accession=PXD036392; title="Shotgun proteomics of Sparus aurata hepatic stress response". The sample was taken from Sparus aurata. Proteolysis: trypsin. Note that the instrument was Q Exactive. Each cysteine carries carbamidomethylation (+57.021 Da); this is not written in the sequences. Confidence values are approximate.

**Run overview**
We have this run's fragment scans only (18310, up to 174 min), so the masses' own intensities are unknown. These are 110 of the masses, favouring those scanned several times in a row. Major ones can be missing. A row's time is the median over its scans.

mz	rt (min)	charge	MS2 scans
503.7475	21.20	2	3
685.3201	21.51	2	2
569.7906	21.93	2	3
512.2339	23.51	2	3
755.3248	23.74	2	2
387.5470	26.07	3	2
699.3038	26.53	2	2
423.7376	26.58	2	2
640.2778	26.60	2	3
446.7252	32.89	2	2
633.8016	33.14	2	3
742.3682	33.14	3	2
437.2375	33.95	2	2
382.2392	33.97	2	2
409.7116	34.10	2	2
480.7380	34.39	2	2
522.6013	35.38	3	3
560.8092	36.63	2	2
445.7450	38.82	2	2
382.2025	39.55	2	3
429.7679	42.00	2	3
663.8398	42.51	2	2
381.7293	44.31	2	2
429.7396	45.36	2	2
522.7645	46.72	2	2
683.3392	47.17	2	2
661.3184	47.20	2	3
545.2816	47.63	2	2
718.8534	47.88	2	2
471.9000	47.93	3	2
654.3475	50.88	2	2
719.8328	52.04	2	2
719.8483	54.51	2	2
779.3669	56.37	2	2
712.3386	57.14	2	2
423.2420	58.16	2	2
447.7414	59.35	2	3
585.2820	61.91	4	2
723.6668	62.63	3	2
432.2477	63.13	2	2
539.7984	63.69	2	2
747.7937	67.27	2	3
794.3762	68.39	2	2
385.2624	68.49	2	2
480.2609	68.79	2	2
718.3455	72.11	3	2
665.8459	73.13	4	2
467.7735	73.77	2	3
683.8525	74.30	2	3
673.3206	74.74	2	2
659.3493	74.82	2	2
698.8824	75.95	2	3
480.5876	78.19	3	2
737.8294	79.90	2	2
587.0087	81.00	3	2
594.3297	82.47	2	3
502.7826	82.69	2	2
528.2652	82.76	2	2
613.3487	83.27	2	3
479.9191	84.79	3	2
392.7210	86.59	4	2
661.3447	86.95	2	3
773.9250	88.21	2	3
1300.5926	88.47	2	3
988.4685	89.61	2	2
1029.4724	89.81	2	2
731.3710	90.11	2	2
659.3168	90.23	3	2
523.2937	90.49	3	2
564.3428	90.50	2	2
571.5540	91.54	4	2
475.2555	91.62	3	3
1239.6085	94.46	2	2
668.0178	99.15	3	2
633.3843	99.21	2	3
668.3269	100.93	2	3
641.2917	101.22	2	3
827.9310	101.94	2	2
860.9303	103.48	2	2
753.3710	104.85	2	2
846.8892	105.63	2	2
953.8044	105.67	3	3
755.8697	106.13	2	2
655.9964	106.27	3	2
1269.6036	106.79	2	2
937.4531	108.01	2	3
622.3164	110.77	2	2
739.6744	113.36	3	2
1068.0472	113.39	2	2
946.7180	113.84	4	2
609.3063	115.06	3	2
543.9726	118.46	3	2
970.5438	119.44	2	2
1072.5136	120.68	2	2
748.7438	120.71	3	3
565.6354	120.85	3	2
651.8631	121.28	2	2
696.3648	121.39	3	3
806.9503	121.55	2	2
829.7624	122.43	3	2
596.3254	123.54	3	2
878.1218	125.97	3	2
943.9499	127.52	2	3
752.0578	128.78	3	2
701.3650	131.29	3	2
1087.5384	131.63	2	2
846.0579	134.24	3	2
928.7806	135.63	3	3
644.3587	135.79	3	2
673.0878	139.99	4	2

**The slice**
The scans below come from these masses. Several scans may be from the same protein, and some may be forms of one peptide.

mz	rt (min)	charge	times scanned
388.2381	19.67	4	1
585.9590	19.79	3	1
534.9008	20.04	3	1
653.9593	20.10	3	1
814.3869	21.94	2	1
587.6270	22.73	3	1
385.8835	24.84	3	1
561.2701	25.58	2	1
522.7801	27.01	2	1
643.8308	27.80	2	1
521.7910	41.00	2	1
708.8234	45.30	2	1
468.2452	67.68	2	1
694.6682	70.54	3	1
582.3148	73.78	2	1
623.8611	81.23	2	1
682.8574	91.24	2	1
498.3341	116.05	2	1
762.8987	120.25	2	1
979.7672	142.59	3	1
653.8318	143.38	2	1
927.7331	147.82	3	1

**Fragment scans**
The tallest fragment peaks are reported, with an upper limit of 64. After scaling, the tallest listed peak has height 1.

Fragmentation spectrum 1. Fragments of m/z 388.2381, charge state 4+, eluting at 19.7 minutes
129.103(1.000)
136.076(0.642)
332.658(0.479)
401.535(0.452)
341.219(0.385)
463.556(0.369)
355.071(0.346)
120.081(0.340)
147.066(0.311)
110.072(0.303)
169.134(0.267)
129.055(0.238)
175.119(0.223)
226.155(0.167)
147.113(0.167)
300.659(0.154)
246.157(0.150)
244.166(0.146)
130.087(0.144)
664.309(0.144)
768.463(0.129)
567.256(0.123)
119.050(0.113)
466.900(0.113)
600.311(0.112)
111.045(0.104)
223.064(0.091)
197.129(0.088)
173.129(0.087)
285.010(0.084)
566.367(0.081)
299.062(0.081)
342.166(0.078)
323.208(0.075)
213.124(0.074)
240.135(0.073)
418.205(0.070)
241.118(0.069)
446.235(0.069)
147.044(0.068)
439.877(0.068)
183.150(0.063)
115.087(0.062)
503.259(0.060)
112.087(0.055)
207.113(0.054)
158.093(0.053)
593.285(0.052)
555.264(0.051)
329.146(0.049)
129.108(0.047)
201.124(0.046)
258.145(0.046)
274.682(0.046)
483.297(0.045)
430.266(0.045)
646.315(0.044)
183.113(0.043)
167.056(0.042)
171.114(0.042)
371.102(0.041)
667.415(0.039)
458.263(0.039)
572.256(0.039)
Proposed peptides: {"KETVKPVTTPKPPK": "high"}
Identified fragments:
129.103(1.000) y1-H2O
136.076(0.642) n/a
332.658(0.479) n/a
401.535(0.452) n/a
341.219(0.385) y3
463.556(0.369) n/a
355.071(0.346) n/a
120.081(0.340) n/a
147.066(0.311) n/a
110.072(0.303) n/a
169.134(0.267) n/a
129.055(0.238) n/a
175.119(0.223) n/a
226.155(0.167) y2-H2O
147.113(0.167) y1
300.659(0.154) n/a
246.157(0.150) n/a
244.166(0.146) y2
130.087(0.144) y1-NH3
664.309(0.144) n/a
768.463(0.129) y7
567.256(0.123) n/a
119.050(0.113) n/a
466.900(0.113) n/a
600.311(0.112) n/a
111.045(0.104) n/a
223.064(0.091) n/a
197.129(0.088) n/a
173.129(0.087) n/a
285.010(0.084) n/a
566.367(0.081) y5
299.062(0.081) n/a
342.166(0.078) b3-NH3
323.208(0.075) y3-H2O
213.124(0.074) n/a
240.135(0.073) b2-H2O
418.205(0.070) n/a
241.118(0.069) b2-NH3
446.235(0.069) n/a
147.044(0.068) n/a
439.877(0.068) n/a
183.150(0.063) n/a
115.087(0.062) n/a
503.259(0.060) n/a
112.087(0.055) n/a
207.113(0.054) n/a
158.093(0.053) n/a
593.285(0.052) n/a
555.264(0.051) n/a
329.146(0.049) n/a
129.108(0.047) n/a
201.124(0.046) n/a
258.145(0.046) b2
274.682(0.046) n/a
483.297(0.045) n/a
430.266(0.045) a4
646.315(0.044) n/a
183.113(0.043) n/a
167.056(0.042) n/a
171.114(0.042) y3++
371.102(0.041) n/a
667.415(0.039) y6
458.263(0.039) b4
572.256(0.039) n/a

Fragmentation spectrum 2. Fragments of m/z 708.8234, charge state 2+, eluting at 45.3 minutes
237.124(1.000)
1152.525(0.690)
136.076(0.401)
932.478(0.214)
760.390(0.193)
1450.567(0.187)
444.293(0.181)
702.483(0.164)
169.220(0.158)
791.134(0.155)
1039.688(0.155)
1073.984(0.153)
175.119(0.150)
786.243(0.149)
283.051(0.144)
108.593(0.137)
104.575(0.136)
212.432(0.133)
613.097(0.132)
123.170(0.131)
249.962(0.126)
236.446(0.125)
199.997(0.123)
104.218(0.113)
Proposed peptides: {"TYGGDYSNDVVAR": "fairly high"}
Identified fragments:
237.124(1.000) a2
1152.525(0.690) y11
136.076(0.401) immonium Y
932.478(0.214) n/a
760.390(0.193) y7
1450.567(0.187) n/a
444.293(0.181) y4
702.483(0.164) n/a
169.220(0.158) n/a
791.134(0.155) n/a
1039.688(0.155) n/a
1073.984(0.153) n/a
175.119(0.150) y1
786.243(0.149) n/a
283.051(0.144) n/a
108.593(0.137) n/a
104.575(0.136) n/a
212.432(0.133) n/a
613.097(0.132) n/a
123.170(0.131) n/a
249.962(0.126) n/a
236.446(0.125) n/a
199.997(0.123) n/a
104.218(0.113) n/a

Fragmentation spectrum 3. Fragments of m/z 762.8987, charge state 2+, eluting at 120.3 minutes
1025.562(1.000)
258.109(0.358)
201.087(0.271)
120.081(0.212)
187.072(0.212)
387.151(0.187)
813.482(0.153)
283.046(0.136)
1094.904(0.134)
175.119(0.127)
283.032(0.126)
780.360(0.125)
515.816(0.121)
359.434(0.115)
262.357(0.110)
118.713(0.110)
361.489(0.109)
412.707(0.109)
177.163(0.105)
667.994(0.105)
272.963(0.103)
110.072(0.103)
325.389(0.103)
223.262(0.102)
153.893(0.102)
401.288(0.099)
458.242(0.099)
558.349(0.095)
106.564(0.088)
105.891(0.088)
Proposed peptides: {"DAAELPDVTPDLLR": "high"}
Identified fragments:
1025.562(1.000) y9
258.109(0.358) b3
201.087(0.271) int AE
120.081(0.212) n/a
187.072(0.212) b2
387.151(0.187) b4
813.482(0.153) y7
283.046(0.136) n/a
1094.904(0.134) n/a
175.119(0.127) y1
283.032(0.126) n/a
780.360(0.125) n/a
515.816(0.121) n/a
359.434(0.115) n/a
262.357(0.110) n/a
118.713(0.110) n/a
361.489(0.109) n/a
412.707(0.109) n/a
177.163(0.105) n/a
667.994(0.105) n/a
272.963(0.103) n/a
110.072(0.103) n/a
325.389(0.103) n/a
223.262(0.102) n/a
153.893(0.102) n/a
401.288(0.099) y3
458.242(0.099) n/a
558.349(0.095) n/a
106.564(0.088) n/a
105.891(0.088) n/a

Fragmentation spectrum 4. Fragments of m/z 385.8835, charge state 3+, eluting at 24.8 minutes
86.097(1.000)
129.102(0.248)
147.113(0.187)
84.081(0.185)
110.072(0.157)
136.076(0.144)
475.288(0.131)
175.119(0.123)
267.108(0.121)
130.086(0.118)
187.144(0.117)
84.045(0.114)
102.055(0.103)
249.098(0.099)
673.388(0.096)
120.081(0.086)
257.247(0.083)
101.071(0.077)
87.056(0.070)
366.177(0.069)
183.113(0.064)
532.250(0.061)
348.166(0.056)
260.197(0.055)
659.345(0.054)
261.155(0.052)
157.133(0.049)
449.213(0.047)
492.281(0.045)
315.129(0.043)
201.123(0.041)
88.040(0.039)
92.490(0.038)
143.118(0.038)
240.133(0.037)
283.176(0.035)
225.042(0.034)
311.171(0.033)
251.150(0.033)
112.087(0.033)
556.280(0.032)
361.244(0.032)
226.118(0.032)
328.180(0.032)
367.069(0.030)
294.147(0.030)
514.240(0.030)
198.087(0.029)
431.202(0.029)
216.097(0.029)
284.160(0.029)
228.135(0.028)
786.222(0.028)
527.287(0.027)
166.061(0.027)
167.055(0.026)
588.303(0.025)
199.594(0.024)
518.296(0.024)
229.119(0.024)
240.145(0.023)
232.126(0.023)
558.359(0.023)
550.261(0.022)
Proposed peptides: {"EHVTTINTLK": "high"}
Identified fragments:
86.097(1.000) immonium L/I
129.102(0.248) y1-H2O
147.113(0.187) y1
84.081(0.185) immonium K-NH3
110.072(0.157) immonium H
136.076(0.144) n/a
475.288(0.131) y4
175.119(0.123) n/a
267.108(0.121) b2
130.086(0.118) y1-NH3
187.144(0.117) n/a
84.045(0.114) immonium E-H2O
102.055(0.103) a1
249.098(0.099) b2-H2O
673.388(0.096) n/a
120.081(0.086) n/a
257.247(0.083) n/a
101.071(0.077) n/a
87.056(0.070) immonium N
366.177(0.069) b3
183.113(0.064) int VT-H2O
532.250(0.061) n/a
348.166(0.056) b3-H2O
260.197(0.055) y2
659.345(0.054) n/a
261.155(0.052) n/a
157.133(0.049) n/a
449.213(0.047) b4-H2O
492.281(0.045) n/a
315.129(0.043) n/a
201.123(0.041) int VT
88.040(0.039) n/a
92.490(0.038) n/a
143.118(0.038) n/a
240.133(0.037) n/a
283.176(0.035) n/a
225.042(0.034) n/a
311.171(0.033) n/a
251.150(0.033) n/a
112.087(0.033) n/a
556.280(0.032) n/a
361.244(0.032) y3
226.118(0.032) n/a
328.180(0.032) n/a
367.069(0.030) n/a
294.147(0.030) n/a
514.240(0.030) n/a
198.087(0.029) int NT-H2O
431.202(0.029) n/a
216.097(0.029) int NT
284.160(0.029) n/a
228.135(0.028) int IN
786.222(0.028) n/a
527.287(0.027) n/a
166.061(0.027) n/a
167.055(0.026) n/a
588.303(0.025) n/a
199.594(0.024) n/a
518.296(0.024) n/a
229.119(0.024) n/a
240.145(0.023) n/a
232.126(0.023) n/a
558.359(0.023) n/a
550.261(0.022) b5-H2O

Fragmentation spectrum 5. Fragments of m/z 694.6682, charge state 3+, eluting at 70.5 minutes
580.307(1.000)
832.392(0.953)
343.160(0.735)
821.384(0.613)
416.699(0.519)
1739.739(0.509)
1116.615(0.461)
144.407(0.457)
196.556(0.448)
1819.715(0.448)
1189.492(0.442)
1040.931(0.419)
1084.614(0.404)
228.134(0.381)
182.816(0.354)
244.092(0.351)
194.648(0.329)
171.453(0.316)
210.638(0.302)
Proposed peptides: {"VQDVHQDLDSIHDEYLR": "fairly high"}
Identified fragments:
580.307(1.000) y4
832.392(0.953) y6
343.160(0.735) b3
821.384(0.613) n/a
416.699(0.519) y6++
1739.739(0.509) n/a
1116.615(0.461) n/a
144.407(0.457) n/a
196.556(0.448) n/a
1819.715(0.448) n/a
1189.492(0.442) n/a
1040.931(0.419) n/a
1084.614(0.404) n/a
228.134(0.381) b2
182.816(0.354) n/a
244.092(0.351) n/a
194.648(0.329) n/a
171.453(0.316) n/a
210.638(0.302) n/a

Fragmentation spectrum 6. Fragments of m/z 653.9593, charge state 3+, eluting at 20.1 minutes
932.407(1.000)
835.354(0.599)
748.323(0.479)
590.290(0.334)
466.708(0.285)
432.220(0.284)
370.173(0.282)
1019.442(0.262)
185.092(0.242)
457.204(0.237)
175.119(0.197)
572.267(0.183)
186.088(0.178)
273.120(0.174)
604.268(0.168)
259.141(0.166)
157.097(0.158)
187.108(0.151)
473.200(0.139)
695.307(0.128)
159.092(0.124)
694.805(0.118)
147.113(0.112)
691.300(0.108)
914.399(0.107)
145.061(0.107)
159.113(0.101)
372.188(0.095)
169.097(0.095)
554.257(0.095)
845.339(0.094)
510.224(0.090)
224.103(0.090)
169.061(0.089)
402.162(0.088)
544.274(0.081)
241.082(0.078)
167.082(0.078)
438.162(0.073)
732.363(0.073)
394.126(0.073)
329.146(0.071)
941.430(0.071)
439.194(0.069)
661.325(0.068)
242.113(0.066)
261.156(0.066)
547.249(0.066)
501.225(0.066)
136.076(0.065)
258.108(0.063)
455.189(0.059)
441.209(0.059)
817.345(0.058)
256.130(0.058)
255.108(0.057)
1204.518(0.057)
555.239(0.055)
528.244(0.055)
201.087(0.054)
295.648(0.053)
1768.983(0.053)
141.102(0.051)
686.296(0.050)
Proposed peptides: {"VSGQEAPSGQSPSGSGDQER": "high"}
Identified fragments:
932.407(1.000) y9
835.354(0.599) y8
748.323(0.479) y7
590.290(0.334) n/a
466.708(0.285) y9++
432.220(0.284) y3
370.173(0.282) int PSGQ
1019.442(0.262) y10
185.092(0.242) int PS
457.204(0.237) int PSGQS
175.119(0.197) y1
572.267(0.183) b6
186.088(0.178) int GQ
273.120(0.174) int SGQ
604.268(0.168) y5
259.141(0.166) n/a
157.097(0.158) int PS-CO
187.108(0.151) b2
473.200(0.139) n/a
695.307(0.128) y14++ iso1
159.092(0.124) n/a
694.805(0.118) y14++
147.113(0.112) n/a
691.300(0.108) y6
914.399(0.107) y9-H2O
145.061(0.107) int SG
159.113(0.101) a2
372.188(0.095) b4
169.097(0.095) b2-H2O
554.257(0.095) b6-H2O
845.339(0.094) n/a
510.224(0.090) y10++
224.103(0.090) int PSG-H2O
169.061(0.089) n/a
402.162(0.088) int SGQE
544.274(0.081) a6
241.082(0.078) n/a
167.082(0.078) int PS-H2O
438.162(0.073) n/a
732.363(0.073) n/a
394.126(0.073) n/a
329.146(0.071) int QEA
941.430(0.071) b10
439.194(0.069) n/a
661.325(0.068) n/a
242.113(0.066) int PSG
261.156(0.066) n/a
547.249(0.066) y4
501.225(0.066) n/a
136.076(0.065) n/a
258.108(0.063) int QE
455.189(0.059) n/a
441.209(0.059) n/a
817.345(0.058) y8-H2O
256.130(0.058) int APS
255.108(0.057) int SGQ-H2O
1204.518(0.057) y12
555.239(0.055) b6-NH3
528.244(0.055) n/a
201.087(0.054) int EA
295.648(0.053) n/a
1768.983(0.053) n/a
141.102(0.051) n/a
686.296(0.050) y14-NH3++

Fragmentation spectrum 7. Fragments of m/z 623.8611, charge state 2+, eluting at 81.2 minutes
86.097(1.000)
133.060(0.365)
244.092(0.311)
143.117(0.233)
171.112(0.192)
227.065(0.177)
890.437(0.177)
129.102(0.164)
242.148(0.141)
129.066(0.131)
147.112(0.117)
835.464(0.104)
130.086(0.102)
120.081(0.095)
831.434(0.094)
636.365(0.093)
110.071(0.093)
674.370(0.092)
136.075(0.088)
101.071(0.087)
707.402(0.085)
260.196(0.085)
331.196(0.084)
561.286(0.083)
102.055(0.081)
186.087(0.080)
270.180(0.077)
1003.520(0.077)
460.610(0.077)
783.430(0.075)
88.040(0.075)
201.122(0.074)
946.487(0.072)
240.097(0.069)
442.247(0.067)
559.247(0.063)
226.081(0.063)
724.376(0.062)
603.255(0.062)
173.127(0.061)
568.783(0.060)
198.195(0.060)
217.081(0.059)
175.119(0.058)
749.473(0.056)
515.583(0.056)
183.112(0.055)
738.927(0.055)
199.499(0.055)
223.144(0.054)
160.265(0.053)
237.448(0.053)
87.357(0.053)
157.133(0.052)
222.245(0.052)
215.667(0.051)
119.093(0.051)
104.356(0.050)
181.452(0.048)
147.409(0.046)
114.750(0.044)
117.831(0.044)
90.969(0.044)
Proposed peptides: {"AVLQQAYNVLK": "high"}
Identified fragments:
86.097(1.000) immonium L/I
133.060(0.365) n/a
244.092(0.311) n/a
143.117(0.233) a2
171.112(0.192) b2
227.065(0.177) n/a
890.437(0.177) n/a
129.102(0.164) y1-H2O
242.148(0.141) n/a
129.066(0.131) n/a
147.112(0.117) y1
835.464(0.104) y7
130.086(0.102) y1-NH3
120.081(0.095) n/a
831.434(0.094) n/a
636.365(0.093) y5
110.071(0.093) n/a
674.370(0.092) n/a
136.075(0.088) immonium Y
101.071(0.087) immonium Q
707.402(0.085) y6
260.196(0.085) y2
331.196(0.084) n/a
561.286(0.083) n/a
102.055(0.081) n/a
186.087(0.080) n/a
270.180(0.077) n/a
1003.520(0.077) n/a
460.610(0.077) n/a
783.430(0.075) n/a
88.040(0.075) n/a
201.122(0.074) n/a
946.487(0.072) y8-NH3
240.097(0.069) n/a
442.247(0.067) n/a
559.247(0.063) n/a
226.081(0.063) n/a
724.376(0.062) n/a
603.255(0.062) n/a
173.127(0.061) n/a
568.783(0.060) n/a
198.195(0.060) n/a
217.081(0.059) n/a
175.119(0.058) n/a
749.473(0.056) n/a
515.583(0.056) n/a
183.112(0.055) n/a
738.927(0.055) n/a
199.499(0.055) n/a
223.144(0.054) n/a
160.265(0.053) n/a
237.448(0.053) n/a
87.357(0.053) n/a
157.133(0.052) n/a
222.245(0.052) n/a
215.667(0.051) n/a
119.093(0.051) n/a
104.356(0.050) n/a
181.452(0.048) n/a
147.409(0.046) n/a
114.750(0.044) n/a
117.831(0.044) n/a
90.969(0.044) n/a

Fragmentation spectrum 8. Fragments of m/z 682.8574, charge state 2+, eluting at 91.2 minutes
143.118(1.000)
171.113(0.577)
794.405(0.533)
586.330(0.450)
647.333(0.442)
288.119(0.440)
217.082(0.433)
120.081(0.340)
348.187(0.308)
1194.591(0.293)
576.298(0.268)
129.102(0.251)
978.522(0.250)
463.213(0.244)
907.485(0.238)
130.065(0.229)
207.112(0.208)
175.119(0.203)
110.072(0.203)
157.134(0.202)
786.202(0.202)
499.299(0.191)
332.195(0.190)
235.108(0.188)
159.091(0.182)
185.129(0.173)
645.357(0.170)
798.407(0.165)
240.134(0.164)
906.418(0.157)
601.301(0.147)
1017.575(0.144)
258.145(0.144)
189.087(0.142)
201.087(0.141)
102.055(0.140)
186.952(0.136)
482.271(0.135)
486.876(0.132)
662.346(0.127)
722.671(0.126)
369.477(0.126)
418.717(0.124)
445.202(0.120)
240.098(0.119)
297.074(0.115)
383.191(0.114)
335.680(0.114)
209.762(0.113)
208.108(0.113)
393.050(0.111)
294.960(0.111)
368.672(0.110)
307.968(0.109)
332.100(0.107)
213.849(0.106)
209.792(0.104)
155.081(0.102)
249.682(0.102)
Proposed peptides: {"AVSEALFALDSNK": "high"}
Identified fragments:
143.118(1.000) a2
171.113(0.577) b2
794.405(0.533) y7
586.330(0.450) n/a
647.333(0.442) y6
288.119(0.440) int SEA
217.082(0.433) n/a
120.081(0.340) immonium F
348.187(0.308) y3
1194.591(0.293) y11
576.298(0.268) y5
129.102(0.251) y1-H2O
978.522(0.250) y9
463.213(0.244) y4
907.485(0.238) y8
130.065(0.229) n/a
207.112(0.208) n/a
175.119(0.203) n/a
110.072(0.203) n/a
157.134(0.202) n/a
786.202(0.202) n/a
499.299(0.191) n/a
332.195(0.190) int ALF
235.108(0.188) n/a
159.091(0.182) n/a
185.129(0.173) n/a
645.357(0.170) n/a
798.407(0.165) n/a
240.134(0.164) b3-H2O
906.418(0.157) n/a
601.301(0.147) n/a
1017.575(0.144) n/a
258.145(0.144) b3
189.087(0.142) n/a
201.087(0.141) n/a
102.055(0.140) immonium E
186.952(0.136) n/a
482.271(0.135) n/a
486.876(0.132) n/a
662.346(0.127) n/a
722.671(0.126) n/a
369.477(0.126) n/a
418.717(0.124) n/a
445.202(0.120) y4-H2O
240.098(0.119) n/a
297.074(0.115) n/a
383.191(0.114) n/a
335.680(0.114) n/a
209.762(0.113) n/a
208.108(0.113) n/a
393.050(0.111) n/a
294.960(0.111) n/a
368.672(0.110) n/a
307.968(0.109) n/a
332.100(0.107) n/a
213.849(0.106) n/a
209.792(0.104) n/a
155.081(0.102) n/a
249.682(0.102) n/a

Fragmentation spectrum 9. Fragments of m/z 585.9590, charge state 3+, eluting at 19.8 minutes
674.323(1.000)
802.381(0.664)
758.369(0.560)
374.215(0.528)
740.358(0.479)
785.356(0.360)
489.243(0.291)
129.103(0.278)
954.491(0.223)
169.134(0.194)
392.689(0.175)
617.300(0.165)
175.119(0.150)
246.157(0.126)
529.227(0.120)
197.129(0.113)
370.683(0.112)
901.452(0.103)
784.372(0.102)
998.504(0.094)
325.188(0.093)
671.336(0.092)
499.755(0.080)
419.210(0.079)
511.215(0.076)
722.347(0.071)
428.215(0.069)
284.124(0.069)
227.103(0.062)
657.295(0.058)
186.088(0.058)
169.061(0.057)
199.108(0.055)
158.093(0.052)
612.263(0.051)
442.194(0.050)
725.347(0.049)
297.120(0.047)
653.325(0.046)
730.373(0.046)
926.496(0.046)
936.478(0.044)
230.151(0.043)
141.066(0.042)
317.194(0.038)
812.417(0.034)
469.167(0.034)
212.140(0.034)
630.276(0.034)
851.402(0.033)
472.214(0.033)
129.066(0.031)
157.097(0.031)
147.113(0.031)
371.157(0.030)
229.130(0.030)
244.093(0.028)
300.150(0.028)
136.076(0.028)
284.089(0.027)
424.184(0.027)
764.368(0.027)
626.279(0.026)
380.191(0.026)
Proposed peptides: {"KTPEGSASPVQGQDGAAR": "high"}
Identified fragments:
674.323(1.000) y7
802.381(0.664) y8
758.369(0.560) b8
374.215(0.528) y4
740.358(0.479) b8-H2O
785.356(0.360) y8-NH3
489.243(0.291) y5
129.103(0.278) n/a
954.491(0.223) b10
169.134(0.194) int PV-CO
392.689(0.175) y8-H2O++
617.300(0.165) y6
175.119(0.150) y1
246.157(0.126) y2
529.227(0.120) int PEGSAS
197.129(0.113) int PV
370.683(0.112) b8-H2O++
901.452(0.103) y9
784.372(0.102) y8-H2O
998.504(0.094) y10
325.188(0.093) int PVQ
671.336(0.092) b7
499.755(0.080) y10++
419.210(0.079) b9-H2O++
511.215(0.076) n/a
722.347(0.071) n/a
428.215(0.069) b9++
284.124(0.069) int PEG
227.103(0.062) int PE
657.295(0.058) y7-NH3
186.088(0.058) int QG
169.061(0.057) n/a
199.108(0.055) int TP
158.093(0.052) y1-NH3
612.263(0.051) n/a
442.194(0.050) int PEGSA
725.347(0.049) n/a
297.120(0.047) n/a
653.325(0.046) b7-H2O
730.373(0.046) a8
926.496(0.046) a10
936.478(0.044) b10-H2O
230.151(0.043) b2
141.066(0.042) n/a
317.194(0.038) y3
812.417(0.034) n/a
469.167(0.034) n/a
212.140(0.034) b2-H2O
630.276(0.034) n/a
851.402(0.033) n/a
472.214(0.033) y5-NH3
129.066(0.031) int GA
157.097(0.031) n/a
147.113(0.031) n/a
371.157(0.030) int PEGS
229.130(0.030) y2-NH3
244.093(0.028) int QD
300.150(0.028) y6-H2O++
136.076(0.028) n/a
284.089(0.027) n/a
424.184(0.027) n/a
764.368(0.027) n/a
626.279(0.026) n/a
380.191(0.026) n/a

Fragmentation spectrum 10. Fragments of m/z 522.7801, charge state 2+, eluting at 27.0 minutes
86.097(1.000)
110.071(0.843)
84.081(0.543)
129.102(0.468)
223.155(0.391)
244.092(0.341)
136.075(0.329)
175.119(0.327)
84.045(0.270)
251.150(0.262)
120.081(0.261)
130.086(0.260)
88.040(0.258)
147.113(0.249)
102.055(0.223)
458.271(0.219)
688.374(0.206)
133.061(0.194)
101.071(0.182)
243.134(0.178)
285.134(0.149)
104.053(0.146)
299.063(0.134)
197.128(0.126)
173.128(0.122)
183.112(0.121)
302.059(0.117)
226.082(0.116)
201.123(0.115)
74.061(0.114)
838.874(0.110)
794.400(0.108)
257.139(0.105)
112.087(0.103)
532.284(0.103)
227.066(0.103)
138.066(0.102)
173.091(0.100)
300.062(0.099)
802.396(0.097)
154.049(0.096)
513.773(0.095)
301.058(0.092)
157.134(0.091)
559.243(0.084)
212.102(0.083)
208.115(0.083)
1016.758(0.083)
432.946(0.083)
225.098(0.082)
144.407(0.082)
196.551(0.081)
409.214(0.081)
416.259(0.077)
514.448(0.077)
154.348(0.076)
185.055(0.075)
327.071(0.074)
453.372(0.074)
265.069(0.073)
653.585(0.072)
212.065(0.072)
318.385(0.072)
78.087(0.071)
Proposed peptides: unassigned

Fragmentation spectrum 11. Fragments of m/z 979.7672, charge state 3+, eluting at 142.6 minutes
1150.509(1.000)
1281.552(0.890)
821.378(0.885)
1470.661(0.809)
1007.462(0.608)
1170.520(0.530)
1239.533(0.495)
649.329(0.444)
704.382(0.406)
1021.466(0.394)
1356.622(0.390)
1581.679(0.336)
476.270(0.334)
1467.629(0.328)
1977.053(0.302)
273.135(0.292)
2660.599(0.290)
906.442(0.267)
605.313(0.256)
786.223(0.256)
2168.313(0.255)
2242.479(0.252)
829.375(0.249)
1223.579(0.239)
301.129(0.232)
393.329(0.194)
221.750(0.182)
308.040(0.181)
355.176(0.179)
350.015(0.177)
Proposed peptides: {"RDTYLGDWYSVNWMEDSDVEDLTK": "high"}
Identified fragments:
1150.509(1.000) y10
1281.552(0.890) y11
821.378(0.885) b7
1470.661(0.809) b12
1007.462(0.608) b8
1170.520(0.530) b9
1239.533(0.495) b10-H2O
649.329(0.444) b5
704.382(0.406) y6
1021.466(0.394) y9
1356.622(0.390) b11
1581.679(0.336) y13
476.270(0.334) y4
1467.629(0.328) y12
1977.053(0.302) n/a
273.135(0.292) int NW-CO
2660.599(0.290) n/a
906.442(0.267) y8
605.313(0.256) y5
786.223(0.256) n/a
2168.313(0.255) n/a
2242.479(0.252) n/a
829.375(0.249) n/a
1223.579(0.239) n/a
301.129(0.232) int NW
393.329(0.194) n/a
221.750(0.182) n/a
308.040(0.181) n/a
355.176(0.179) b3-H2O
350.015(0.177) n/a

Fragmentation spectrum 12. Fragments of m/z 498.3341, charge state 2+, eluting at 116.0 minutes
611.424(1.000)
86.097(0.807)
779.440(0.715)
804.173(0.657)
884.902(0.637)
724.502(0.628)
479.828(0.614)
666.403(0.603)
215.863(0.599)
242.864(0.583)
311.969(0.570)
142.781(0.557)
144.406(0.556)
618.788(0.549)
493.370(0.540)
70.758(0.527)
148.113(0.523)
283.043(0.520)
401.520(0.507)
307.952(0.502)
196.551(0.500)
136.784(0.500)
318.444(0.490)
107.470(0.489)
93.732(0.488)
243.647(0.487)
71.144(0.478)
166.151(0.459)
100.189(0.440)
Proposed peptides: {"TGLILLPLR": "fairly high"}
Identified fragments:
611.424(1.000) b6
86.097(0.807) immonium L/I
779.440(0.715) n/a
804.173(0.657) n/a
884.902(0.637) n/a
724.502(0.628) y6
479.828(0.614) n/a
666.403(0.603) n/a
215.863(0.599) n/a
242.864(0.583) n/a
311.969(0.570) n/a
142.781(0.557) n/a
144.406(0.556) n/a
618.788(0.549) n/a
493.370(0.540) n/a
70.758(0.527) n/a
148.113(0.523) n/a
283.043(0.520) n/a
401.520(0.507) n/a
307.952(0.502) n/a
196.551(0.500) n/a
136.784(0.500) n/a
318.444(0.490) n/a
107.470(0.489) n/a
93.732(0.488) n/a
243.647(0.487) n/a
71.144(0.478) n/a
166.151(0.459) n/a
100.189(0.440) n/a

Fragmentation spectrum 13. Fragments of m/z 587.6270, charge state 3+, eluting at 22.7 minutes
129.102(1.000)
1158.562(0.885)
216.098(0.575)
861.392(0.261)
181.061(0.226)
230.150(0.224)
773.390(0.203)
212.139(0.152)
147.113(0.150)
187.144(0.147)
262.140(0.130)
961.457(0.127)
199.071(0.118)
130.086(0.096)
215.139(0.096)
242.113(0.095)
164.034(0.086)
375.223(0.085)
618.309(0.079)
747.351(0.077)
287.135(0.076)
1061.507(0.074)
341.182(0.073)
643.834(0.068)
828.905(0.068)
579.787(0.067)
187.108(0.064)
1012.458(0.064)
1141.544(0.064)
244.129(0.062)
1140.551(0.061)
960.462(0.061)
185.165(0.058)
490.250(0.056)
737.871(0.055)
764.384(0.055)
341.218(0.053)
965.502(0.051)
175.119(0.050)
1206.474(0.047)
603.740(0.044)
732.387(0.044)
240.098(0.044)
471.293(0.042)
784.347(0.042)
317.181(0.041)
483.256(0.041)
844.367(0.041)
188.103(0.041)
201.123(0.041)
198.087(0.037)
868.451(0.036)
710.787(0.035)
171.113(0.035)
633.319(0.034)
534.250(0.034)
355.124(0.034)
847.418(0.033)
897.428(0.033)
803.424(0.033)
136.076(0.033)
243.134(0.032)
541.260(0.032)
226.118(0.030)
Proposed peptides: {"SQASTKPTVNEQDLDK": "high"}
Identified fragments:
129.102(1.000) y1-H2O
1158.562(0.885) y10
216.098(0.575) b2
861.392(0.261) y7
181.061(0.226) n/a
230.150(0.224) int TK
773.390(0.203) y14++
212.139(0.152) int TK-H2O
147.113(0.150) y1
187.144(0.147) n/a
262.140(0.130) y2
961.457(0.127) n/a
199.071(0.118) b2-NH3
130.086(0.096) y1-NH3
215.139(0.096) n/a
242.113(0.095) n/a
164.034(0.086) n/a
375.223(0.085) y3
618.309(0.079) y5
747.351(0.077) y6
287.135(0.076) b3
1061.507(0.074) y9
341.182(0.073) n/a
643.834(0.068) y11++
828.905(0.068) y15-NH3++
579.787(0.067) y10++
187.108(0.064) n/a
1012.458(0.064) n/a
1141.544(0.064) y10-NH3
244.129(0.062) y2-H2O
1140.551(0.061) y10-H2O
960.462(0.061) y8
185.165(0.058) n/a
490.250(0.056) y4
737.871(0.055) y13++
764.384(0.055) y14-H2O++
341.218(0.053) n/a
965.502(0.051) n/a
175.119(0.050) n/a
1206.474(0.047) n/a
603.740(0.044) n/a
732.387(0.044) n/a
240.098(0.044) n/a
471.293(0.042) n/a
784.347(0.042) n/a
317.181(0.041) int STK
483.256(0.041) n/a
844.367(0.041) y7-NH3
188.103(0.041) a2
201.123(0.041) int TV
198.087(0.037) b2-H2O
868.451(0.036) n/a
710.787(0.035) n/a
171.113(0.035) n/a
633.319(0.034) n/a
534.250(0.034) n/a
355.124(0.034) n/a
847.418(0.033) n/a
897.428(0.033) n/a
803.424(0.033) n/a
136.076(0.033) n/a
243.134(0.032) n/a
541.260(0.032) int PTVNE
226.118(0.030) n/a

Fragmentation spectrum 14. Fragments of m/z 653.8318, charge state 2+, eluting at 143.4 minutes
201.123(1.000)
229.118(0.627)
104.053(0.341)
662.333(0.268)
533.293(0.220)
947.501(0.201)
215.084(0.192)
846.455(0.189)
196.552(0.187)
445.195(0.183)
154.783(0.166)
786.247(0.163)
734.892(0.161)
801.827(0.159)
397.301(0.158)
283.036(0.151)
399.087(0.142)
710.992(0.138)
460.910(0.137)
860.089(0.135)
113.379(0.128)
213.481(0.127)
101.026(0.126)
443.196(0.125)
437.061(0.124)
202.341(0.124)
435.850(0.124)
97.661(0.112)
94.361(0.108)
Proposed peptides: {"DLMTALESDLAK": "fairly high"}
Identified fragments:
201.123(1.000) a2
229.118(0.627) b2
104.053(0.341) immonium M
662.333(0.268) y6
533.293(0.220) y5
947.501(0.201) y9
215.084(0.192) n/a
846.455(0.189) y8
196.552(0.187) n/a
445.195(0.183) int LESD
154.783(0.166) n/a
786.247(0.163) n/a
734.892(0.161) n/a
801.827(0.159) n/a
397.301(0.158) n/a
283.036(0.151) n/a
399.087(0.142) n/a
710.992(0.138) n/a
460.910(0.137) n/a
860.089(0.135) n/a
113.379(0.128) n/a
213.481(0.127) n/a
101.026(0.126) n/a
443.196(0.125) b4-H2O
437.061(0.124) n/a
202.341(0.124) n/a
435.850(0.124) n/a
97.661(0.112) n/a
94.361(0.108) n/a

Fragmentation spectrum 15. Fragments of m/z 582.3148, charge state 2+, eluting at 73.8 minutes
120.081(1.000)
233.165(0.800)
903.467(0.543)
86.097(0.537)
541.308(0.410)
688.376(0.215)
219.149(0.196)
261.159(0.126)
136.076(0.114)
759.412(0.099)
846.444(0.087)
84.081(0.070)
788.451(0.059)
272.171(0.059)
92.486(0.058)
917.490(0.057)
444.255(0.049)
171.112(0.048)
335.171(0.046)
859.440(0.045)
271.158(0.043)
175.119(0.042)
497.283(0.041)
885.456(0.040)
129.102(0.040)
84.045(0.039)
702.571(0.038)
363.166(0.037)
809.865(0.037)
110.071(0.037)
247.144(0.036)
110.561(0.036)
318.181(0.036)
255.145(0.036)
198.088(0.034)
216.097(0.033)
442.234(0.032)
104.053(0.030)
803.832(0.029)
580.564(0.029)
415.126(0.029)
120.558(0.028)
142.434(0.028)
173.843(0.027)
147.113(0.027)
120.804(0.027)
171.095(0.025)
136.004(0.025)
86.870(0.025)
Proposed peptides: {"FIGSAFPATPR": "high"}
Identified fragments:
120.081(1.000) immonium F
233.165(0.800) a2
903.467(0.543) y9
86.097(0.537) immonium L/I
541.308(0.410) y5
688.376(0.215) y6
219.149(0.196) n/a
261.159(0.126) b2
136.076(0.114) n/a
759.412(0.099) y7
846.444(0.087) y8
84.081(0.070) n/a
788.451(0.059) n/a
272.171(0.059) y2
92.486(0.058) n/a
917.490(0.057) n/a
444.255(0.049) y4
171.112(0.048) int IG
335.171(0.046) n/a
859.440(0.045) n/a
271.158(0.043) y5++
175.119(0.042) y1
497.283(0.041) n/a
885.456(0.040) y9-H2O
129.102(0.040) n/a
84.045(0.039) n/a
702.571(0.038) n/a
363.166(0.037) int GSAF
809.865(0.037) n/a
110.071(0.037) n/a
247.144(0.036) n/a
110.561(0.036) n/a
318.181(0.036) b3
255.145(0.036) y2-NH3
198.088(0.034) int GSA-H2O
216.097(0.033) int GSA
442.234(0.032) n/a
104.053(0.030) n/a
803.832(0.029) n/a
580.564(0.029) n/a
415.126(0.029) n/a
120.558(0.028) n/a
142.434(0.028) n/a
173.843(0.027) n/a
147.113(0.027) n/a
120.804(0.027) n/a
171.095(0.025) n/a
136.004(0.025) n/a
86.870(0.025) n/a

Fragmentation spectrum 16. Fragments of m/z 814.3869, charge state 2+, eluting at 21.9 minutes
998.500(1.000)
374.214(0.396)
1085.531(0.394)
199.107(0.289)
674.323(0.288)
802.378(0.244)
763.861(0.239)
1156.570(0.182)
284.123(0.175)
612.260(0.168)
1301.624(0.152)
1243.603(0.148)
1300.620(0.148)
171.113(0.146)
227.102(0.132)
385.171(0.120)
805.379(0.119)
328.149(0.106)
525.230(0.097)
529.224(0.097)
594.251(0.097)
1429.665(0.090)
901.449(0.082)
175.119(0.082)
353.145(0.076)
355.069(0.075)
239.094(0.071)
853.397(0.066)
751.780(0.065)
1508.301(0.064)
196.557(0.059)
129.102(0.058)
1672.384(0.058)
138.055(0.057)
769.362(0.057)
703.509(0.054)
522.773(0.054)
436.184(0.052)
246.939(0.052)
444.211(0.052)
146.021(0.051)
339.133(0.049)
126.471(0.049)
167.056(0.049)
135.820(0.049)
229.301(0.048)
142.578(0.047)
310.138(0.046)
Relative to scan 9, the neutral mass is about 128.10 Da lighter. Recurring here: scan 9's y1, y4, y7, y8, y9 and y10.
Proposed peptides: {"TPEGSASPVQGQDGAAR": "high"}
Identified fragments:
998.500(1.000) y10
374.214(0.396) y4
1085.531(0.394) y11
199.107(0.289) b2
674.323(0.288) y7
802.378(0.244) y8
763.861(0.239) y16++
1156.570(0.182) y12
284.123(0.175) int PEG
612.260(0.168) b7-H2O
1301.624(0.152) y14 iso1
1243.603(0.148) y13
1300.620(0.148) y14
171.113(0.146) a2
227.102(0.132) int PE
385.171(0.120) b4
805.379(0.119) p-H2O++
328.149(0.106) b3
525.230(0.097) b6-H2O
529.224(0.097) int PEGSAS
594.251(0.097) n/a
1429.665(0.090) y15
901.449(0.082) y9
175.119(0.082) y1
353.145(0.076) n/a
355.069(0.075) n/a
239.094(0.071) n/a
853.397(0.066) n/a
751.780(0.065) n/a
1508.301(0.064) n/a
196.557(0.059) n/a
129.102(0.058) n/a
1672.384(0.058) n/a
138.055(0.057) n/a
769.362(0.057) n/a
703.509(0.054) n/a
522.773(0.054) n/a
436.184(0.052) n/a
246.939(0.052) n/a
444.211(0.052) n/a
146.021(0.051) n/a
339.133(0.049) n/a
126.471(0.049) n/a
167.056(0.049) n/a
135.820(0.049) n/a
229.301(0.048) n/a
142.578(0.047) n/a
310.138(0.046) b3-H2O

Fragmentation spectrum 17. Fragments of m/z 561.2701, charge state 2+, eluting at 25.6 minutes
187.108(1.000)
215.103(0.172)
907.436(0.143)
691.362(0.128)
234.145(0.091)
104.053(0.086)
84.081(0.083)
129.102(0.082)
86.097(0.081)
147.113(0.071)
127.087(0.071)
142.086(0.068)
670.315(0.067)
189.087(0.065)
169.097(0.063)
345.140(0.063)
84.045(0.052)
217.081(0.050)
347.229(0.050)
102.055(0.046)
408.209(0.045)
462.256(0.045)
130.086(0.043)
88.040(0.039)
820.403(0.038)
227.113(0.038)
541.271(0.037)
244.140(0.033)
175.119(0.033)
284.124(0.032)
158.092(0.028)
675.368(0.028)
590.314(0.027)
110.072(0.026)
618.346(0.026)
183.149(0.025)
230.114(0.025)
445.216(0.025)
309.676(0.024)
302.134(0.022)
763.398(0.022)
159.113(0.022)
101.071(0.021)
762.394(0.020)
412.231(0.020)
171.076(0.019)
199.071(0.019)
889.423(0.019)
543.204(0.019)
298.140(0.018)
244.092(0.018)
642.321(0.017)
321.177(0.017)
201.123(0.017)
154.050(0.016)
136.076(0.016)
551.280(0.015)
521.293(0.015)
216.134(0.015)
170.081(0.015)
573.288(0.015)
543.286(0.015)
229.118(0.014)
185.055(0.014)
Proposed peptides: {"DVSETQDLSK": "high"}
Identified fragments:
187.108(1.000) a2
215.103(0.172) b2
907.436(0.143) y8
691.362(0.128) y6
234.145(0.091) y2
104.053(0.086) n/a
84.081(0.083) immonium K-NH3
129.102(0.082) y1-H2O
86.097(0.081) immonium L/I
147.113(0.071) y1
127.087(0.071) n/a
142.086(0.068) n/a
670.315(0.067) n/a
189.087(0.065) int SE-CO
169.097(0.063) n/a
345.140(0.063) int TQD
84.045(0.052) immonium E-H2O
217.081(0.050) int SE
347.229(0.050) y3
102.055(0.046) immonium E
408.209(0.045) n/a
462.256(0.045) y4
130.086(0.043) y1-NH3
88.040(0.039) a1
820.403(0.038) y7
227.113(0.038) n/a
541.271(0.037) n/a
244.140(0.033) n/a
175.119(0.033) n/a
284.124(0.032) b3-H2O
158.092(0.028) n/a
675.368(0.028) n/a
590.314(0.027) y5
110.072(0.026) n/a
618.346(0.026) n/a
183.149(0.025) n/a
230.114(0.025) int TQ
445.216(0.025) y8-H2O++
309.676(0.024) n/a
302.134(0.022) b3
763.398(0.022) n/a
159.113(0.022) n/a
101.071(0.021) immonium Q
762.394(0.020) n/a
412.231(0.020) n/a
171.076(0.019) n/a
199.071(0.019) int SE-H2O
889.423(0.019) y8-H2O
543.204(0.019) n/a
298.140(0.018) n/a
244.092(0.018) int QD
642.321(0.017) n/a
321.177(0.017) n/a
201.123(0.017) int LS
154.050(0.016) n/a
136.076(0.016) n/a
551.280(0.015) n/a
521.293(0.015) n/a
216.134(0.015) y2-H2O
170.081(0.015) n/a
573.288(0.015) y5-NH3
543.286(0.015) n/a
229.118(0.014) int DL
185.055(0.014) n/a

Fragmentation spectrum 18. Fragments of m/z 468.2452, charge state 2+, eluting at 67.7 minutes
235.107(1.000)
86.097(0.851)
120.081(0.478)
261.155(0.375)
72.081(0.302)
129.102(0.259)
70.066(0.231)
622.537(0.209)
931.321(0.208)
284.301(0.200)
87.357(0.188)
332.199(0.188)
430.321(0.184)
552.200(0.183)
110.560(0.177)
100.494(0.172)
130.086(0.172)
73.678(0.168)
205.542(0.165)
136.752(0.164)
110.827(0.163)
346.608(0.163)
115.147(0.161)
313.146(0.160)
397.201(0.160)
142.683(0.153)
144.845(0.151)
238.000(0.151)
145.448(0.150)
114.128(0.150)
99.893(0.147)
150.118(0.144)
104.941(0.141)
Proposed peptides: {"LFGEVENK": "low"}
Identified fragments:
235.107(1.000) n/a
86.097(0.851) immonium L/I
120.081(0.478) immonium F
261.155(0.375) b2
72.081(0.302) immonium V
129.102(0.259) y1-H2O
70.066(0.231) n/a
622.537(0.209) n/a
931.321(0.208) n/a
284.301(0.200) n/a
87.357(0.188) n/a
332.199(0.188) n/a
430.321(0.184) n/a
552.200(0.183) n/a
110.560(0.177) n/a
100.494(0.172) n/a
130.086(0.172) y1-NH3
73.678(0.168) n/a
205.542(0.165) n/a
136.752(0.164) n/a
110.827(0.163) n/a
346.608(0.163) n/a
115.147(0.161) n/a
313.146(0.160) n/a
397.201(0.160) n/a
142.683(0.153) n/a
144.845(0.151) n/a
238.000(0.151) n/a
145.448(0.150) n/a
114.128(0.150) n/a
99.893(0.147) n/a
150.118(0.144) n/a
104.941(0.141) n/a

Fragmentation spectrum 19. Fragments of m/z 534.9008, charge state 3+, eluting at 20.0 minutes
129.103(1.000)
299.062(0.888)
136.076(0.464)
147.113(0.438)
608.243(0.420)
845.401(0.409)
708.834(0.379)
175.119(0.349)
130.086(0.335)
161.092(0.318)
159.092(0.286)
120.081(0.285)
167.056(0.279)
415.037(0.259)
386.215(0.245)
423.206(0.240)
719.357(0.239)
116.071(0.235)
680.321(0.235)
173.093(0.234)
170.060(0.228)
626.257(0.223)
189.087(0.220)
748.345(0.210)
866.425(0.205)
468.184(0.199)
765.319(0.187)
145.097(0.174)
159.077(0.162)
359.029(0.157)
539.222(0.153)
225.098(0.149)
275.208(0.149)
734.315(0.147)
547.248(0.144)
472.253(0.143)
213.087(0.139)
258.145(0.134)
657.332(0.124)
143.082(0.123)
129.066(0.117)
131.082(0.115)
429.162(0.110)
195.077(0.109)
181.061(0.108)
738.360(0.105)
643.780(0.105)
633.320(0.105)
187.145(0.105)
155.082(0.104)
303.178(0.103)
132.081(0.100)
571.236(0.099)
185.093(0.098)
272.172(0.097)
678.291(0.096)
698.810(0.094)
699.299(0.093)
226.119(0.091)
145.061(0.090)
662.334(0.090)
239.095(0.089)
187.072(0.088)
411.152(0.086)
Proposed peptides: {"TSQGSEM(+15.99)FGEEEKK": "fairly high"}
Identified fragments:
129.103(1.000) y1-H2O
299.062(0.888) n/a
136.076(0.464) n/a
147.113(0.438) y1
608.243(0.420) n/a
845.401(0.409) n/a
708.834(0.379) n/a
175.119(0.349) n/a
130.086(0.335) y1-NH3
161.092(0.318) a2
159.092(0.286) n/a
120.081(0.285) immonium F
167.056(0.279) n/a
415.037(0.259) n/a
386.215(0.245) n/a
423.206(0.240) n/a
719.357(0.239) y6
116.071(0.235) n/a
680.321(0.235) n/a
173.093(0.234) n/a
170.060(0.228) n/a
626.257(0.223) n/a
189.087(0.220) b2
748.345(0.210) n/a
866.425(0.205) y7
468.184(0.199) n/a
765.319(0.187) n/a
145.097(0.174) n/a
159.077(0.162) n/a
359.029(0.157) n/a
539.222(0.153) n/a
225.098(0.149) n/a
275.208(0.149) y2
734.315(0.147) n/a
547.248(0.144) n/a
472.253(0.143) n/a
213.087(0.139) n/a
258.145(0.134) y4-H2O++
657.332(0.124) n/a
143.082(0.123) n/a
129.066(0.117) n/a
131.082(0.115) n/a
429.162(0.110) n/a
195.077(0.109) n/a
181.061(0.108) n/a
738.360(0.105) n/a
643.780(0.105) y11++
633.320(0.105) n/a
187.145(0.105) n/a
155.082(0.104) n/a
303.178(0.103) n/a
132.081(0.100) n/a
571.236(0.099) n/a
185.093(0.098) n/a
272.172(0.097) n/a
678.291(0.096) n/a
698.810(0.094) y12-H2O++
699.299(0.093) y12-NH3++
226.119(0.091) n/a
145.061(0.090) n/a
662.334(0.090) y5
239.095(0.089) n/a
187.072(0.088) n/a
411.152(0.086) n/a
Looks chimeric with: HSDQASMPDDTAAQK, 3+, precursor 534.57. Ions: 225.098: b2, 468.184: b4, 539.222: b5, 626.257: b6, 633.320: y6, 748.345: y7, 845.401: y8

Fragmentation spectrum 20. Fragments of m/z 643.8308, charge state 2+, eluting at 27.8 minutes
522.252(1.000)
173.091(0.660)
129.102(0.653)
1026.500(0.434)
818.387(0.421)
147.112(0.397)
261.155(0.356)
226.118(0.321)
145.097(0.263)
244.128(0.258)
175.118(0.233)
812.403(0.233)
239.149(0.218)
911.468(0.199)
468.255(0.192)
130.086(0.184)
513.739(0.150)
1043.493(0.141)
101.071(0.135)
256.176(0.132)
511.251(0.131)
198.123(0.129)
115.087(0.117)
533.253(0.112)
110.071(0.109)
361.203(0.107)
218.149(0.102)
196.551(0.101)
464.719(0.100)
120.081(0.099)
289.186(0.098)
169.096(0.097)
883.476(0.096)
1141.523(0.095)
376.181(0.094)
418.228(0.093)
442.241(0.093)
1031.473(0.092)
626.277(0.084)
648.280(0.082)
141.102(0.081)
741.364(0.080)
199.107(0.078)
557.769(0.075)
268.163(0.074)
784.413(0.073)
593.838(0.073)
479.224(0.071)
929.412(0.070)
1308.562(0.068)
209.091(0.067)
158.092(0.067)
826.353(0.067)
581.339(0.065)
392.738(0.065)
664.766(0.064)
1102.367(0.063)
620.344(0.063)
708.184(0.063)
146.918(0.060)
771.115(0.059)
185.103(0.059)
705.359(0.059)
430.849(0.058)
Proposed peptides: {"VRPDLCAVDNK": "high"}
Identified fragments:
522.252(1.000) n/a
173.091(0.660) n/a
129.102(0.653) y1-H2O
1026.500(0.434) b9
818.387(0.421) n/a
147.112(0.397) y1
261.155(0.356) y2
226.118(0.321) n/a
145.097(0.263) n/a
244.128(0.258) y2-NH3
175.118(0.233) n/a
812.403(0.233) b7
239.149(0.218) b2-NH3
911.468(0.199) b8
468.255(0.192) b4
130.086(0.184) y1-NH3
513.739(0.150) n/a
1043.493(0.141) n/a
101.071(0.135) n/a
256.176(0.132) b2
511.251(0.131) n/a
198.123(0.129) n/a
115.087(0.117) n/a
533.253(0.112) n/a
110.071(0.109) n/a
361.203(0.107) n/a
218.149(0.102) n/a
196.551(0.101) n/a
464.719(0.100) n/a
120.081(0.099) n/a
289.186(0.098) n/a
169.096(0.097) n/a
883.476(0.096) a8
1141.523(0.095) n/a
376.181(0.094) y3
418.228(0.093) n/a
442.241(0.093) n/a
1031.473(0.092) y9
626.277(0.084) n/a
648.280(0.082) n/a
141.102(0.081) n/a
741.364(0.080) b6
199.107(0.078) n/a
557.769(0.075) n/a
268.163(0.074) n/a
784.413(0.073) a7
593.838(0.073) n/a
479.224(0.071) n/a
929.412(0.070) n/a
1308.562(0.068) n/a
209.091(0.067) n/a
158.092(0.067) n/a
826.353(0.067) n/a
581.339(0.065) b5
392.738(0.065) n/a
664.766(0.064) n/a
1102.367(0.063) n/a
620.344(0.063) n/a
708.184(0.063) n/a
146.918(0.060) n/a
771.115(0.059) n/a
185.103(0.059) n/a
705.359(0.059) n/a
430.849(0.058) n/a

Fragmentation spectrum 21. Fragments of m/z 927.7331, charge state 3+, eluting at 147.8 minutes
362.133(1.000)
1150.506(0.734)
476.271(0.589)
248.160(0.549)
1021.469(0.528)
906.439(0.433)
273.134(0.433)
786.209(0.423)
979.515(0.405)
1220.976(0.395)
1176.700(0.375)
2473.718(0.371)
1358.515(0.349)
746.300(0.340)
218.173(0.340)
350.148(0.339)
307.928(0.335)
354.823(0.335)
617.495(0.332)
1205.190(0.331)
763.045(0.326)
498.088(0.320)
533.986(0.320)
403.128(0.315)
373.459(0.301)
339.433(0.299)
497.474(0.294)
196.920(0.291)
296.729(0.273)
Compared with scan 11, this peptide measures about 156.10 Da lighter. Recurring here: scan 11's y4, y8, y9 and y10.
Proposed peptides: {"DTYLGDWYSVNWMEDSDVEDLTK": "low"}
Identified fragments:
362.133(1.000) b3-H2O
1150.506(0.734) y10
476.271(0.589) y4
248.160(0.549) y2
1021.469(0.528) y9
906.439(0.433) y8
273.134(0.433) n/a
786.209(0.423) n/a
979.515(0.405) n/a
1220.976(0.395) n/a
1176.700(0.375) n/a
2473.718(0.371) n/a
1358.515(0.349) n/a
746.300(0.340) n/a
218.173(0.340) n/a
350.148(0.339) n/a
307.928(0.335) n/a
354.823(0.335) n/a
617.495(0.332) n/a
1205.190(0.331) n/a
763.045(0.326) n/a
498.088(0.320) n/a
533.986(0.320) n/a
403.128(0.315) n/a
373.459(0.301) n/a
339.433(0.299) n/a
497.474(0.294) n/a
196.920(0.291) n/a
296.729(0.273) n/a

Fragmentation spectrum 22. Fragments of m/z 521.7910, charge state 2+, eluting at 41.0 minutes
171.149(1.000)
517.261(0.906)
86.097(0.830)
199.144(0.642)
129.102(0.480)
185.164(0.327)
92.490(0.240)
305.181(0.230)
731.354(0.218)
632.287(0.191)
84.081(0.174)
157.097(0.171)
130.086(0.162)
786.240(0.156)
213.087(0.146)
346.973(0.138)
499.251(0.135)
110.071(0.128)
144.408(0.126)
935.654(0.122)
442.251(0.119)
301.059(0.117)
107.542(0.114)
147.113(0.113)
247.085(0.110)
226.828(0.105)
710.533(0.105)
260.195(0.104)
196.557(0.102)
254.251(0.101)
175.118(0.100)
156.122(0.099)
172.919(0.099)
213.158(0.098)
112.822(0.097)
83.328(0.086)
Proposed peptides: {"VVIVDPDTGK": "high"}
Identified fragments:
171.149(1.000) a2
517.261(0.906) y5
86.097(0.830) immonium L/I
199.144(0.642) b2
129.102(0.480) y1-H2O
185.164(0.327) int VI-CO
92.490(0.240) n/a
305.181(0.230) y3
731.354(0.218) y7
632.287(0.191) y6
84.081(0.174) immonium K-NH3
157.097(0.171) n/a
130.086(0.162) y1-NH3
786.240(0.156) n/a
213.087(0.146) int DP
346.973(0.138) n/a
499.251(0.135) y5-H2O
110.071(0.128) n/a
144.408(0.126) n/a
935.654(0.122) n/a
442.251(0.119) n/a
301.059(0.117) n/a
107.542(0.114) n/a
147.113(0.113) y1
247.085(0.110) n/a
226.828(0.105) n/a
710.533(0.105) n/a
260.195(0.104) n/a
196.557(0.102) n/a
254.251(0.101) n/a
175.118(0.100) n/a
156.122(0.099) n/a
172.919(0.099) n/a
213.158(0.098) int VI
112.822(0.097) n/a
83.328(0.086) n/a

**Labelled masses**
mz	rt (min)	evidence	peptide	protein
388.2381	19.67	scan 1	KETVKPVTTPKPPK	DSP
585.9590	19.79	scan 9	KTPEGSASPVQGQDGAAR	TOMM70
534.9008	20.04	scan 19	TSQGSEM(+15.99)FGEEEKK	DSP
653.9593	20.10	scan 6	VSGQEAPSGQSPSGSGDQER	NAA10
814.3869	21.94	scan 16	TPEGSASPVQGQDGAAR	TOMM70
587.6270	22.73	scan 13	SQASTKPTVNEQDLDK	VPS4B
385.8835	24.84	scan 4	EHVTTINTLK	DSP
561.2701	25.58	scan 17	DVSETQDLSK	AASS
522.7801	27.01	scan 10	not assigned	-
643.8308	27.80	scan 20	VRPDLCAVDNK	ACMSD
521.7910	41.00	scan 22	VVIVDPDTGK	DSP
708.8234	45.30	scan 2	TYGGDYSNDVVAR	Lysozyme g (A0A671VPD6)
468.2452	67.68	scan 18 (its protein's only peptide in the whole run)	LFGEVENK (uncertain)	IDE, if the peptide is right (rests on one peptide)
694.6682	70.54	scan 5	VQDVHQDLDSIHDEYLR	DSP
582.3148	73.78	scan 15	FIGSAFPATPR	ENDOU
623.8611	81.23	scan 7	AVLQQAYNVLK	Arsenite methyltransferase (A0A671XKW9)
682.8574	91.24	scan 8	AVSEALFALDSNK	ENDOU
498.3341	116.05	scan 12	TGLILLPLR	DSP
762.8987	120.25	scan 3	DAAELPDVTPDLLR	Un-named hu7910 (A0A671WG63)
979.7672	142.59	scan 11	RDTYLGDWYSVNWMEDSDVEDLTK	LGMN
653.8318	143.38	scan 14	DLMTALESDLAK	DSP
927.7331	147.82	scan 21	DTYLGDWYSVNWMEDSDVEDLTK (uncertain)	LGMN, if the peptide is right

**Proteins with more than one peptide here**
- Scans 1, 4, 5, 12, 14, 19 and 22: 7 peptides of Desmoplakin (DSP, A0A671Y523). These scans cover residues 594-607, 647-660, 712-728, 831-842, 1452-1461, 2284-2292 and 2313-2322 of its 2715 residues.
- Scans 8 and 15: 2 peptides of Uridylate-specific endoribonuclease (ENDOU, A0A671TIF3). These scans cover residues 130-142 and 389-399 of its 400 residues.
- Scans 9 and 16: 2 peptides of Mitochondrial import receptor subunit TOM70 (TOMM70, A0A671WCC5). These scans cover residues 54-71 of its 579 residues.